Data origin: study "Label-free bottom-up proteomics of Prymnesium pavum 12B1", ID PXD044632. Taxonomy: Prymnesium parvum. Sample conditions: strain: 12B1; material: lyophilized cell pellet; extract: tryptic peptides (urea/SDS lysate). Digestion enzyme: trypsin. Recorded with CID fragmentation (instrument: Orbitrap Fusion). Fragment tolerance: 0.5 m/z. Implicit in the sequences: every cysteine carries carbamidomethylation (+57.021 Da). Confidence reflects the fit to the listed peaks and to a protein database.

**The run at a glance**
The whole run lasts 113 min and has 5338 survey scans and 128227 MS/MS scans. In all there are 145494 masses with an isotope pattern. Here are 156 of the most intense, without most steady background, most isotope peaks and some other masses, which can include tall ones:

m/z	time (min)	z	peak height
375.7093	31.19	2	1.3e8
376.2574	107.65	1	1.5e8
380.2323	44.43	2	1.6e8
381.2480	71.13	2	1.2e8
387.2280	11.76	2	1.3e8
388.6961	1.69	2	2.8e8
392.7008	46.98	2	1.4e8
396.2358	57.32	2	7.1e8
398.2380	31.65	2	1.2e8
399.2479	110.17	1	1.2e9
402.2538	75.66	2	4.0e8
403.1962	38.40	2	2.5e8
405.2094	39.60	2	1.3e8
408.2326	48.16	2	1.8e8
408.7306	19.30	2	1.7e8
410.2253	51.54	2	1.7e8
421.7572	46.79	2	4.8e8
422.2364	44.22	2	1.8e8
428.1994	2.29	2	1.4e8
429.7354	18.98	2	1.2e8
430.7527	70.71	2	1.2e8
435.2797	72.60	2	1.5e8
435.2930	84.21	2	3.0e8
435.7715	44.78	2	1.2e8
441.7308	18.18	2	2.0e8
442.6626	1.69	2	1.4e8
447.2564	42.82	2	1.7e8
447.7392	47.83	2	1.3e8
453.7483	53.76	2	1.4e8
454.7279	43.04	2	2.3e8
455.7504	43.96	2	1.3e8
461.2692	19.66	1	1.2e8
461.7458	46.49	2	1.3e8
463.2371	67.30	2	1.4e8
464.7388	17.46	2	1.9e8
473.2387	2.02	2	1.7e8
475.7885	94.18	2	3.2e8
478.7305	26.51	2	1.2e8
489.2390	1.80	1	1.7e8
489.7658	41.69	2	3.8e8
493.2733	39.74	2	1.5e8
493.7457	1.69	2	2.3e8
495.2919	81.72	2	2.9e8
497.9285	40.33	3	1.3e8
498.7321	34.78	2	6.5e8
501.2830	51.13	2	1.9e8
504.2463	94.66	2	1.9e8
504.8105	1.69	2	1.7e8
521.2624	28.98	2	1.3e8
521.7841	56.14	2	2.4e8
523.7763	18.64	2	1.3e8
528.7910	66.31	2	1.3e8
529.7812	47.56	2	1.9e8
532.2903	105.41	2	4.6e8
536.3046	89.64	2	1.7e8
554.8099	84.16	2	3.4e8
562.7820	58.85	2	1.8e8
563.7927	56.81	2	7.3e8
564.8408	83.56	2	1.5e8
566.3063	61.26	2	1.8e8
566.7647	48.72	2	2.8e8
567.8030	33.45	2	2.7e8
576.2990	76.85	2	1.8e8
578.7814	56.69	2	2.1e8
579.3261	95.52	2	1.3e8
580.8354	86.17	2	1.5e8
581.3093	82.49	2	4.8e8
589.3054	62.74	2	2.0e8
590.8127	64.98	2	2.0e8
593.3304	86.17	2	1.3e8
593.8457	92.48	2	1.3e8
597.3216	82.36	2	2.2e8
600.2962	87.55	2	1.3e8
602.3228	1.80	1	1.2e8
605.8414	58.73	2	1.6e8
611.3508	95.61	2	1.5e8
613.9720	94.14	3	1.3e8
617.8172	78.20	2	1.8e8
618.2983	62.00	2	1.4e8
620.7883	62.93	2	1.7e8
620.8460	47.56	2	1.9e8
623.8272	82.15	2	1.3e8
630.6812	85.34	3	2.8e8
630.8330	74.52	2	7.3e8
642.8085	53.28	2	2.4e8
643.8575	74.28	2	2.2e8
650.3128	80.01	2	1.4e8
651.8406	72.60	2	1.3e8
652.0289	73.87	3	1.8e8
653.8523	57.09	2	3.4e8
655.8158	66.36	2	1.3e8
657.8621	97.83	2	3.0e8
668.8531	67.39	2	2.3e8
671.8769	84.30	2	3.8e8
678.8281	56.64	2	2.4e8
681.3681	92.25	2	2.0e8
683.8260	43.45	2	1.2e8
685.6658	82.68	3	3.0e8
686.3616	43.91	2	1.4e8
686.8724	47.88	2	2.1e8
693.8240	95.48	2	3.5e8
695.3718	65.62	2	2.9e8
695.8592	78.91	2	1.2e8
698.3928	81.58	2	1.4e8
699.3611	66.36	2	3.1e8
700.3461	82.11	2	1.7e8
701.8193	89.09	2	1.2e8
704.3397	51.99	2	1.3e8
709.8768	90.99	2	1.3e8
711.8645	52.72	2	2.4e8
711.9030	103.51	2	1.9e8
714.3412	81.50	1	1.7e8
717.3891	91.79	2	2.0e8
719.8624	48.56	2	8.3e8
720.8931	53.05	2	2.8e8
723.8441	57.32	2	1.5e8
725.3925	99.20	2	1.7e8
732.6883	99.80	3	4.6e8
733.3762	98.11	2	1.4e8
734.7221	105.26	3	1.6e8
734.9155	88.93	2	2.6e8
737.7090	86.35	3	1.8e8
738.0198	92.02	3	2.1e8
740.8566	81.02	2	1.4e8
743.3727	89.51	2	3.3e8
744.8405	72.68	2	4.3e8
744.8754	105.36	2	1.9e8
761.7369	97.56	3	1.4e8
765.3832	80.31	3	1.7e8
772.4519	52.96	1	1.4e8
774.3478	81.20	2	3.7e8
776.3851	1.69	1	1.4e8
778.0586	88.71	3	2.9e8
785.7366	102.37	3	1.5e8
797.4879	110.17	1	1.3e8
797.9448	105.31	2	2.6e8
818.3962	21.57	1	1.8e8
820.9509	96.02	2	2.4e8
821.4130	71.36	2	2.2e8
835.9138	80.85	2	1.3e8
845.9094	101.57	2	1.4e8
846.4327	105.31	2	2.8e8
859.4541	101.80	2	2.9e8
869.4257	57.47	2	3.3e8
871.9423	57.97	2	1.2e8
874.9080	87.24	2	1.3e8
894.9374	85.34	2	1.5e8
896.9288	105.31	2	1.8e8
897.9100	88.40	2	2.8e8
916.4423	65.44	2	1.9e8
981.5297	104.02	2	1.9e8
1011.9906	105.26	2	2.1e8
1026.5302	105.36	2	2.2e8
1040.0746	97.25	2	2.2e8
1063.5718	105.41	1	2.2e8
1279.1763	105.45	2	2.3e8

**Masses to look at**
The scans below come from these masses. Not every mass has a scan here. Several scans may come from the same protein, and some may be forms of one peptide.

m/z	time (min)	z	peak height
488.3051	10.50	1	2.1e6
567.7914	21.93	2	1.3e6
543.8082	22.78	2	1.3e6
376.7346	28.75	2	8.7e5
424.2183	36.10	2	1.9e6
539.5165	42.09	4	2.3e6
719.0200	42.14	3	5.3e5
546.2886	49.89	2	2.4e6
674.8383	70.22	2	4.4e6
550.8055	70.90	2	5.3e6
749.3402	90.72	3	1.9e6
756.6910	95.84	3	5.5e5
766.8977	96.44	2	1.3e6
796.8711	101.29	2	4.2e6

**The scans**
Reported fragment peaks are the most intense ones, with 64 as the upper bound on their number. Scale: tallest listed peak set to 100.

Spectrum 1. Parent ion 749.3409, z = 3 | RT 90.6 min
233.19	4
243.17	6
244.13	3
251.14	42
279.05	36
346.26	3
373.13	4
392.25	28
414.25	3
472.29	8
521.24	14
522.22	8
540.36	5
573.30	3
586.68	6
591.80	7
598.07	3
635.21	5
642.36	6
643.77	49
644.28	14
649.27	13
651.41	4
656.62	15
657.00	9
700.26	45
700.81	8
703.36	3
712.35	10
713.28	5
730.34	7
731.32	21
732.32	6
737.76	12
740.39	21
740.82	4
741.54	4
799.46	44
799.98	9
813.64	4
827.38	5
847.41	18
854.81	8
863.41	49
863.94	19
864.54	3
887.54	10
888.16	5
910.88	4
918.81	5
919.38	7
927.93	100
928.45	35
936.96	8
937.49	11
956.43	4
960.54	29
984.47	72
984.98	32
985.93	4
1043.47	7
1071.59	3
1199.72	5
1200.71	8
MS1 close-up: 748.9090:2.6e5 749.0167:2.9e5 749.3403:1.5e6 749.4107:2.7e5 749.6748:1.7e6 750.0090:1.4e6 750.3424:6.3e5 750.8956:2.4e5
Top candidate: DYIEQVVLNESEDGDHVER
Assignment confidence: confident
Source protein: methionine synthase (AB1Y20_000608, A0AB34K906)
Peak identities: 251.14 [a2]; 279.05 [b2]; 392.25 [b3]; 414.25 [y7 2+]; 521.24 [b4]; 540.36 [y4]; 586.68 [y10 2+]; 643.77 [y11 2+]; 649.27 [b5]; 656.62 [y17 3+]; 700.26 [y12 2+]; 712.35 [y6]; 713.28 [y6 isotope]; 730.34 [b6-H2O]; 731.32 [b6-NH3]; 732.32 [b6-NH3 isotope]; 740.82 [y13-H2O 2+]; 799.46 [y14 2+]; 827.38 [y7]; 847.41 [b7]; 863.41 [y15 2+]; 927.93 [y16 2+]; 956.43 [y8]; 960.54 [b8]; 984.47 [y17 2+]; 1043.47 [y9]

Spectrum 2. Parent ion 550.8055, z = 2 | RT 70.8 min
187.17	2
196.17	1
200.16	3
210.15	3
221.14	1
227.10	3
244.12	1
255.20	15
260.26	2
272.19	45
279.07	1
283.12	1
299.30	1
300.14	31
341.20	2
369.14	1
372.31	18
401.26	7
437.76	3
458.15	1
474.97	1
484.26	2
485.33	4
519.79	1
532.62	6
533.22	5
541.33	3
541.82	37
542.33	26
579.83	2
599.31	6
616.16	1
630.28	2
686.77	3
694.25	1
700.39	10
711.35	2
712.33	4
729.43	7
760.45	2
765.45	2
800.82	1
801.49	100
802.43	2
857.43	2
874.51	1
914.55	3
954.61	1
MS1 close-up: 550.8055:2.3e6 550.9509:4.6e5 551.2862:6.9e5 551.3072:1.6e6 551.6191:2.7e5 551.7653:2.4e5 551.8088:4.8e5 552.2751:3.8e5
Top candidate: WITTNLPGAK
Assignment confidence: confident
Source protein: methionine synthase (AB1Y20_000608, A0AB34K906)
Peak identities: 200.16 [y2-H2O]; 272.19 [a2]; 300.14 [b2]; 372.31 [y4]; 401.26 [b3]; 485.33 [y5]; 541.82 [parent-H2O 2+]; 700.39 [y7]; 712.33 [b6-NH3]; 729.43 [b6]; 801.49 [y8]; 802.43 [y8 isotope]; 914.55 [y9]

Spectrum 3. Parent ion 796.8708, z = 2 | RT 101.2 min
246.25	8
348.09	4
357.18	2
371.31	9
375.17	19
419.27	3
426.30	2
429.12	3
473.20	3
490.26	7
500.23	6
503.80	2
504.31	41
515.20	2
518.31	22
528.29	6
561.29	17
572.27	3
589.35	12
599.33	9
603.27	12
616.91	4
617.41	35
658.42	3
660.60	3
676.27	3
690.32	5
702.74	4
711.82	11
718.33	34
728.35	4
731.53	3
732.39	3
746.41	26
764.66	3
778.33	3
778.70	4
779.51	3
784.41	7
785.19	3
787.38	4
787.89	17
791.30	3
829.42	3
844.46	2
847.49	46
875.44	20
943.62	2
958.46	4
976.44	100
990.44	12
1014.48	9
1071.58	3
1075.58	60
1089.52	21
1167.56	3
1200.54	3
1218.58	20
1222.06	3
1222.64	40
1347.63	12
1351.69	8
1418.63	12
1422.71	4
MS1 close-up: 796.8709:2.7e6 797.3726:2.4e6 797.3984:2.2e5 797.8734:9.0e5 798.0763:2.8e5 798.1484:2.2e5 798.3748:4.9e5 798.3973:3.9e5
Top candidate: GIAEFVEEDVEEAR
Assignment confidence: confident
Source protein: methionine synthase (AB1Y20_000608, A0AB34K906)
Peak identities: 246.25 [y2]; 357.18 [y3-H2O]; 371.31 [b4]; 375.17 [y3]; 490.26 [a5]; 500.23 [b5-H2O]; 504.31 [y4]; 518.31 [b5]; 589.35 [a6]; 599.33 [b6-H2O]; 603.27 [y5]; 617.41 [b6]; 676.27 [y11 2+]; 711.82 [y12 2+]; 718.33 [y6]; 728.35 [b7-H2O]; 746.41 [b7]; 787.89 [parent-H2O 2+]; 829.42 [y7-H2O]; 847.49 [y7]; 875.44 [b8]; 958.46 [y8-H2O]; 976.44 [y8]; 990.44 [b9]; 1071.58 [b10-H2O]; 1075.58 [y9]; 1089.52 [b10]; 1200.54 [b11-H2O]; 1218.58 [b11]; 1222.64 [y10]; 1347.63 [b12]; 1351.69 [y11]; 1418.63 [b13]; 1422.71 [y12]

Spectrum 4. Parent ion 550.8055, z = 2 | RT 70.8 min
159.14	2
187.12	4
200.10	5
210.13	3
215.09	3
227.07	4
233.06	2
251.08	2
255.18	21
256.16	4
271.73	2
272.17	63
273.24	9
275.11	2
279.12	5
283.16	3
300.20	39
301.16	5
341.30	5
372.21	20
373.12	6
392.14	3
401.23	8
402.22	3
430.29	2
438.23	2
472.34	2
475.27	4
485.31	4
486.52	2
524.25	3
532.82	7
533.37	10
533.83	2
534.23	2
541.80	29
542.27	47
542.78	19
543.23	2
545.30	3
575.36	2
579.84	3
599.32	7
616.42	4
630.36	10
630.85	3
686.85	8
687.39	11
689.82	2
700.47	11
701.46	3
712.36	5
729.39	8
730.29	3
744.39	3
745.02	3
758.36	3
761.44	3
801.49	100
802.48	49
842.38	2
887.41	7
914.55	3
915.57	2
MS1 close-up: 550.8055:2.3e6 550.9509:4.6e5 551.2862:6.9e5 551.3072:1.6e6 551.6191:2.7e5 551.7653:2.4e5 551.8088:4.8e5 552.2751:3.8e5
The same precursor as scan 2 and at about the same time. Shared peaks include that scan's b2, b3, b6, y4, y5, y7, y8 and y9.
Top candidate: WITTNLPGAK
Assignment confidence: confident
Source protein: methionine synthase (AB1Y20_000608, A0AB34K906)
Peak identities: 200.10 [y2-H2O]; 272.17 [a2]; 275.11 [y3]; 300.20 [b2]; 372.21 [y4]; 373.12 [y4 isotope]; 401.23 [b3]; 402.22 [b3 isotope]; 485.31 [y5]; 542.27 [parent-H2O 2+]; 616.42 [b5]; 700.47 [y7]; 712.36 [b6-NH3]; 729.39 [b6]; 730.29 [b6 isotope]; 801.49 [y8]; 802.48 [y8 isotope]; 914.55 [y9]; 915.57 [y9 isotope]

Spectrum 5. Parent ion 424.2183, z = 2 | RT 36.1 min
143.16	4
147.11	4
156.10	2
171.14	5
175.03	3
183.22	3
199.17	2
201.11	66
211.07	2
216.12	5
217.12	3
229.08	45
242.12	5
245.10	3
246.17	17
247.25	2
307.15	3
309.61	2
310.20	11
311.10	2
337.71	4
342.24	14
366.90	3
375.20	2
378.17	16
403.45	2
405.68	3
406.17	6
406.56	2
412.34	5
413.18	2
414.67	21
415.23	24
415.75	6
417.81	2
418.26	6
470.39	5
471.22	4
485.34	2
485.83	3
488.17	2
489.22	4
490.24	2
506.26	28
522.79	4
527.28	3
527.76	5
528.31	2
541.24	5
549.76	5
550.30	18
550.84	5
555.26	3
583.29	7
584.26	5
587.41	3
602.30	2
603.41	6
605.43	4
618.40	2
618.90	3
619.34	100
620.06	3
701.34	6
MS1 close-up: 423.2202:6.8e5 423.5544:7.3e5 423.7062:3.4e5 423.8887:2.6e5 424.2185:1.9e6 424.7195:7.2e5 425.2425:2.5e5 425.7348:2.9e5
Top candidate: DILQACK
Assignment confidence: confident
Source protein: methionine synthase (AB1Y20_000608, A0AB34K906)
Peak identities: 147.11 [y1]; 201.11 [a2]; 211.07 [b2-H2O]; 229.08 [b2]; 307.15 [y2]; 310.20 [y5 2+]; 342.24 [b3]; 378.17 [y3]; 415.23 [parent-H2O 2+]; 489.22 [y4-NH3]; 506.26 [y4]; 541.24 [b5]; 602.30 [y5-NH3]; 619.34 [y5]; 701.34 [b6]

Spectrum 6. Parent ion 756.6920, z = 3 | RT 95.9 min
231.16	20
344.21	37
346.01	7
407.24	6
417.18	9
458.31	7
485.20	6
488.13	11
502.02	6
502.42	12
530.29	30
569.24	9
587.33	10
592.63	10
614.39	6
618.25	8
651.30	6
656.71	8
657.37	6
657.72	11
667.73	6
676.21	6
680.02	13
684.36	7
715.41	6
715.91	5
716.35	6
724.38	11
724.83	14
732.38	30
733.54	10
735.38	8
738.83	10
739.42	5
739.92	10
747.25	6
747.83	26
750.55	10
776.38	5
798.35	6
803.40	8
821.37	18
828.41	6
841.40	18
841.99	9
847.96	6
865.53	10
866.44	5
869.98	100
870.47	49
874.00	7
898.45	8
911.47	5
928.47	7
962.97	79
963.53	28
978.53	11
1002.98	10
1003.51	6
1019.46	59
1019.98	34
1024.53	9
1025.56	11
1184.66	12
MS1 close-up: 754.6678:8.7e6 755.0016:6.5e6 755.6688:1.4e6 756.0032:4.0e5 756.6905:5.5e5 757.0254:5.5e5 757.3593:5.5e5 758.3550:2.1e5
Top candidate: TELWGYAPDEKLDVEDM(ox)LK
Assignment confidence: confident
Source protein: methionine synthase (AB1Y20_000608, A0AB34K906)
Peak identities: 231.16 [b2]; 344.21 [b3]; 407.24 [y3]; 530.29 [b4]; 569.24 [b5-H2O]; 587.33 [b5]; 651.30 [y5]; 680.02 [y17 3+]; 715.41 [y12-H2O 2+]; 724.83 [y12 2+]; 732.38 [b6-H2O or y6-H2O]; 803.40 [b7-H2O]; 821.37 [b7]; 841.40 [y14 2+]; 865.53 [y7]; 866.44 [y7 isotope]; 869.98 [y15 2+]; 874.00 [b15 2+]; 962.97 [y16 2+]; 978.53 [y8]; 1019.46 [y17 2+]

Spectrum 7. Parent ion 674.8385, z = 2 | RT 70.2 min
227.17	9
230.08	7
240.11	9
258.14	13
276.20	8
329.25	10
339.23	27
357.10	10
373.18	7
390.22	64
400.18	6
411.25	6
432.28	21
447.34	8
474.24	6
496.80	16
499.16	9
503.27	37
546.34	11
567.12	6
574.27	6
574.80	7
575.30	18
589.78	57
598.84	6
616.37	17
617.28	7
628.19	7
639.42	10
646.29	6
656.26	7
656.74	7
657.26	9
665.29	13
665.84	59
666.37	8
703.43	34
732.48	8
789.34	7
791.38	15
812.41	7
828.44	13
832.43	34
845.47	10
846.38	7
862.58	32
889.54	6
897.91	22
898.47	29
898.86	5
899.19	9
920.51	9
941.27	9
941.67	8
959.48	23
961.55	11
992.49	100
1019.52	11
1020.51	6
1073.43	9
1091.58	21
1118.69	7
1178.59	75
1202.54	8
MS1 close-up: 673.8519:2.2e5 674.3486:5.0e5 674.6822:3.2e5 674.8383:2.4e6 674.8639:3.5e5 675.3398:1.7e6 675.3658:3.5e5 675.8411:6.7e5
Top candidate: AVSVCESLLNEK
Assignment confidence: confident
Source protein: methionine synthase (AB1Y20_000608, A0AB34K906)
Peak identities: 230.08 [a3]; 240.11 [b3-H2O]; 258.14 [b3]; 276.20 [y2]; 329.25 [a4]; 339.23 [b4-H2O]; 357.10 [b4]; 373.18 [y3-NH3]; 390.22 [y3]; 496.80 [y8 2+]; 499.16 [b5-H2O]; 503.27 [y4]; 546.34 [y9 2+]; 589.78 [y10 2+]; 616.37 [y5]; 617.28 [y5 isotope]; 628.19 [b6-H2O]; 639.42 [y11 2+]; 646.29 [b6]; 665.84 [parent-H2O 2+]; 703.43 [y6]; 828.44 [b8-H2O]; 832.43 [y7]; 846.38 [b8]; 959.48 [b9]; 992.49 [y8]; 1091.58 [y9]; 1178.59 [y10]; 1202.54 [b11]

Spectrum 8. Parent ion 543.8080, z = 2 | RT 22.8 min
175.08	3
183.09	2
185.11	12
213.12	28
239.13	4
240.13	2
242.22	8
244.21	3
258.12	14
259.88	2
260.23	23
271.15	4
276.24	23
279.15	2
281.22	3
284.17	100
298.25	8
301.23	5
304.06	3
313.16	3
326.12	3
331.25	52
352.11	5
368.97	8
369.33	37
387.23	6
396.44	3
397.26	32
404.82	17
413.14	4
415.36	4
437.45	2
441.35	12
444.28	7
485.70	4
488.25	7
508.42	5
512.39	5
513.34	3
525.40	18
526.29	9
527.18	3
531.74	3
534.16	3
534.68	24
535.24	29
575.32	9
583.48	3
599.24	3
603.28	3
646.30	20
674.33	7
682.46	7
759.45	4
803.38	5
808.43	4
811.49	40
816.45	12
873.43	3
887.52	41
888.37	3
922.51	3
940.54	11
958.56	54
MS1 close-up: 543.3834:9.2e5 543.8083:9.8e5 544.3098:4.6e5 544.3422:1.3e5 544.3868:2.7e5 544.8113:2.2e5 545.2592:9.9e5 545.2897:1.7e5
Top candidate: KAAGLAAVEEK
Assignment confidence: confident
Source protein: methionine synthase (AB1Y20_000608, A0AB34K906)
Peak identities: 183.09 [b2-NH3]; 258.12 [y2-H2O]; 271.15 [b3]; 276.24 [y2]; 387.23 [y3-H2O]; 441.35 [b5]; 444.28 [y9 2+]; 512.39 [b6]; 534.68 [parent-H2O 2+]; 575.32 [y5]; 583.48 [b7]; 646.30 [y6]; 682.46 [b8]; 759.45 [y7]; 811.49 [b9]; 816.45 [y8]; 887.52 [y9]; 888.37 [y9 isotope]; 922.51 [b10-H2O]; 940.54 [b10]; 958.56 [y10]

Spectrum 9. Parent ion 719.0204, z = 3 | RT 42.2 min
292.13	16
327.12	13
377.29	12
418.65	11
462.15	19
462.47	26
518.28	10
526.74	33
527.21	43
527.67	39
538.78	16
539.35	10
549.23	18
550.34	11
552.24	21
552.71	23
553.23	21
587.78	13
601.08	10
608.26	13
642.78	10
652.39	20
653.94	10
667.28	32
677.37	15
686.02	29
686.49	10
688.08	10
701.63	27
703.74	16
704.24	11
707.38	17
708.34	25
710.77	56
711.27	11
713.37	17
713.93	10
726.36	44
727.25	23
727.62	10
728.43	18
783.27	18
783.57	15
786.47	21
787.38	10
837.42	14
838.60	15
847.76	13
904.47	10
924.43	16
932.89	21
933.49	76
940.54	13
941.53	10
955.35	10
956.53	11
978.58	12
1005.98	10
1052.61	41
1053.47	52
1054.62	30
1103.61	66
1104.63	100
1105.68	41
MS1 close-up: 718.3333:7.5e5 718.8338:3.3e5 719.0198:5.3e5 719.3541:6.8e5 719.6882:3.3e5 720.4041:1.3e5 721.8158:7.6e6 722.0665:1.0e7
Top candidate: YQGIRPAPGYPTQPDHTEK
Assignment confidence: probable
Source protein: methionine synthase (AB1Y20_000608, A0AB34K906)
Peak identities: 292.13 [b2]; 377.29 [y3]; 527.21 [y9 2+]; 552.24 [b10 2+]; 601.08 [b11 2+]; 608.26 [y10 2+]; 708.34 [y6-H2O]; 713.37 [parent-H2O 3+]; 726.36 [y6]; 727.25 [y6 isotope]; 786.47 [b7]; 787.38 [b7 isotope]; 837.42 [y7-NH3]; 847.76 [y15 2+]; 940.54 [b9 or b17 2+]; 955.35 [y8]; 1052.61 [y9]; 1103.61 [b10]

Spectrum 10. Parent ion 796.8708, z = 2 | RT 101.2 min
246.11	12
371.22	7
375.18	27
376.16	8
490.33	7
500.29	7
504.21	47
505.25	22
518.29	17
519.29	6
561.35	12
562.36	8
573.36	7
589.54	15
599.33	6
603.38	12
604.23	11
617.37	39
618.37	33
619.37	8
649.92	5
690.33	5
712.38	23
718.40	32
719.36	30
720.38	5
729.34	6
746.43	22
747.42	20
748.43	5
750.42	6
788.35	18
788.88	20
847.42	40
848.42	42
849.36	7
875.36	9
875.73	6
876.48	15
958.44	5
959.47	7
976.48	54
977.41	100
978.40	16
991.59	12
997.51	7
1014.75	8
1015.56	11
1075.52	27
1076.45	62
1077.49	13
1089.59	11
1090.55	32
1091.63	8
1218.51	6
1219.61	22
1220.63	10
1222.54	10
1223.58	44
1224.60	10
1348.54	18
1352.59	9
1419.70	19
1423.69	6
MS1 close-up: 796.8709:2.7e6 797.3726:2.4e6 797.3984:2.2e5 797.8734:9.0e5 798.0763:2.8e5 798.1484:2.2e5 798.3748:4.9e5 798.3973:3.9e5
The same precursor as scan 3 and at about the same time. Shared peaks include scan 3's y3, y4, y5, y6, y7, y8, y9 and y10.
Top candidate: GIAEFVEEDVEEAR
Assignment confidence: confident
Source protein: methionine synthase (AB1Y20_000608, A0AB34K906)
Peak identities: 246.11 [y2]; 371.22 [b4]; 375.18 [y3]; 376.16 [y3 isotope]; 490.33 [a5]; 500.29 [b5-H2O]; 504.21 [y4]; 518.29 [b5]; 519.29 [b5 isotope]; 599.33 [b6-H2O]; 603.38 [y5]; 617.37 [b6]; 718.40 [y6]; 729.34 [b7-NH3]; 746.43 [b7]; 847.42 [y7]; 875.36 [b8]; 958.44 [y8-H2O]; 959.47 [y8-NH3]; 976.48 [y8]; 1075.52 [y9]; 1089.59 [b10]; 1218.51 [b11]; 1222.54 [y10]

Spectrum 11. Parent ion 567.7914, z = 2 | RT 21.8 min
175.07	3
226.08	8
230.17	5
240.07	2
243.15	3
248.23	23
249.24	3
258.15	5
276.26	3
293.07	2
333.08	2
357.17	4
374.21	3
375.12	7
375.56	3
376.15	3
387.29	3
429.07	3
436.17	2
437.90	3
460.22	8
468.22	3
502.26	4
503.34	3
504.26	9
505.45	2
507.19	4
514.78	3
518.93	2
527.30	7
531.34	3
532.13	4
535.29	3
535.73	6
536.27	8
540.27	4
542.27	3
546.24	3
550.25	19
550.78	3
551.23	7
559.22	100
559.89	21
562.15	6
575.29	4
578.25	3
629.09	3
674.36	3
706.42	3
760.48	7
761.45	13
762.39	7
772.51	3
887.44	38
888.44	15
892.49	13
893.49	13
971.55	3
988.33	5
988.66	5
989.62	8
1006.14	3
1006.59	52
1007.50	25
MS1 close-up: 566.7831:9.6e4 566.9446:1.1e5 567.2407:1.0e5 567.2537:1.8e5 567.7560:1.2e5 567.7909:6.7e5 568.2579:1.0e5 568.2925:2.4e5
Top candidate: KNMSVAEVEK
Assignment confidence: confident
Source protein: methionine synthase (AB1Y20_000608, A0AB34K906)
Peak identities: 226.08 [b2-NH3]; 243.15 [b2]; 258.15 [y2-H2O]; 276.26 [y2]; 374.21 [b3]; 375.12 [y3]; 504.26 [y4]; 505.45 [y4 isotope]; 542.27 [b5-H2O]; 559.22 [parent-H2O 2+]; 575.29 [y5]; 674.36 [y6]; 760.48 [b7]; 761.45 [y7]; 762.39 [y7 isotope]; 892.49 [y8]; 971.55 [b9-NH3]; 1006.59 [y9]; 1007.50 [y9 isotope]

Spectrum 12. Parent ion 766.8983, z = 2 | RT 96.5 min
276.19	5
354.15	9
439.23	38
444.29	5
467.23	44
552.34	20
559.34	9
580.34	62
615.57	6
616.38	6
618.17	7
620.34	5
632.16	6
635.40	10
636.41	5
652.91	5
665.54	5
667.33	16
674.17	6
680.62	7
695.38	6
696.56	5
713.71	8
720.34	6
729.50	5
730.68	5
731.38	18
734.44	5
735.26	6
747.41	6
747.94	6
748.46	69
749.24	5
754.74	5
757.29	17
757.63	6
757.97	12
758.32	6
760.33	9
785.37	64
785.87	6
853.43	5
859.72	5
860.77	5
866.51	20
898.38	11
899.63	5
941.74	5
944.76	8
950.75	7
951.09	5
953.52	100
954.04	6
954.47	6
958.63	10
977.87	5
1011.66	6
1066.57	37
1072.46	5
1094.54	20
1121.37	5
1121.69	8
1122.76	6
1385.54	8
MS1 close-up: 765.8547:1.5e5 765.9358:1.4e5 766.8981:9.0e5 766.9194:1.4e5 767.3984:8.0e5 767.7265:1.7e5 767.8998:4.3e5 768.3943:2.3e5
Top candidate: FLNM(ox)LIPEPDISK
Assignment confidence: possible
Source protein: methionine synthase (AB1Y20_000608, A0AB34K906), if the peptide is right
Peak identities: 444.29 [y4-H2O]; 559.34 [y5]; 618.17 [b5-NH3]; 635.40 [b5]; 636.41 [b5 isotope]; 731.38 [b6-NH3]; 748.46 [b6]; 757.97 [parent-H2O 2+]; 785.37 [y7]; 898.38 [y8]; 1011.66 [y9]

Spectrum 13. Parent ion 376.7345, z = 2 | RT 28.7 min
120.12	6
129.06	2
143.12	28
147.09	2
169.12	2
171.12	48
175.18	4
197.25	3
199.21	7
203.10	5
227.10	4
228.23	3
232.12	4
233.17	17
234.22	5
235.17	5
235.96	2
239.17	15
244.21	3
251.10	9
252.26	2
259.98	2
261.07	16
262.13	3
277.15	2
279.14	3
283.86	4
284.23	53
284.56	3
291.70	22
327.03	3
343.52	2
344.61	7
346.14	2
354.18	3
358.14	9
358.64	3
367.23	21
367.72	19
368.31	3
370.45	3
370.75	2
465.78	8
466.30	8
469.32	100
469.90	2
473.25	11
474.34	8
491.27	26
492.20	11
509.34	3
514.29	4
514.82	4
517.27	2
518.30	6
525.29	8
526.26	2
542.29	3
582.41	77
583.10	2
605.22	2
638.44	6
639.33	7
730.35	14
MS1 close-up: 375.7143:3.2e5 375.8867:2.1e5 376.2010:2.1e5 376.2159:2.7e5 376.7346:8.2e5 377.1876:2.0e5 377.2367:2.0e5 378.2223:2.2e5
Top candidate: AVIPQPK
Assignment confidence: probable
Source protein: methionine synthase (AB1Y20_000608, A0AB34K906)
Peak identities: 143.12 [a2]; 147.09 [y1]; 171.12 [b2]; 244.21 [y2]; 284.23 [b3]; 291.70 [y5 2+]; 367.72 [parent-H2O 2+]; 469.32 [y4]; 491.27 [b5-H2O]; 492.20 [b5-H2O isotope]; 509.34 [b5]; 582.41 [y5]

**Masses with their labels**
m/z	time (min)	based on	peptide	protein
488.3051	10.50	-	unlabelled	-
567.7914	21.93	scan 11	KNMSVAEVEK	methionine synthase (A0AB34K906)
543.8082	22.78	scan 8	KAAGLAAVEEK	methionine synthase (A0AB34K906)
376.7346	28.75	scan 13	AVIPQPK	methionine synthase (A0AB34K906)
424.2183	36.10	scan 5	DILQACK	methionine synthase (A0AB34K906)
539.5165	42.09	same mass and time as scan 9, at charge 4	YQGIRPAPGYPTQPDHTEK	methionine synthase (A0AB34K906)
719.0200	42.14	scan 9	YQGIRPAPGYPTQPDHTEK	methionine synthase (A0AB34K906)
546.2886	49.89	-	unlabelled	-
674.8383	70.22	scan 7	AVSVCESLLNEK	methionine synthase (A0AB34K906)
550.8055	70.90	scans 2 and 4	WITTNLPGAK	methionine synthase (A0AB34K906)
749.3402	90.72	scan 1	DYIEQVVLNESEDGDHVER	methionine synthase (A0AB34K906)
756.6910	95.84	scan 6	TELWGYAPDEKLDVEDM(ox)LK	methionine synthase (A0AB34K906)
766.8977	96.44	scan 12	FLNM(ox)LIPEPDISK (only a guess)	methionine synthase (A0AB34K906), if the peptide is right
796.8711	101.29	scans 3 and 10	GIAEFVEEDVEEAR	methionine synthase (A0AB34K906)

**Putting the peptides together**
- Scans 1, 2, 3, 4, 5, 6, 7, 8, 9, 10, 11 and 13: 10 peptides of methionine synthase (AB1Y20_000608, A0AB34K906). These scans cover residues 635-644, 701-719, 762-775, 840-850, 894-900, 970-981, 1028-1034, 1222-1240, 1243-1261 and 1320-1329 of its 1341 residues. Scan 12 may belong here too.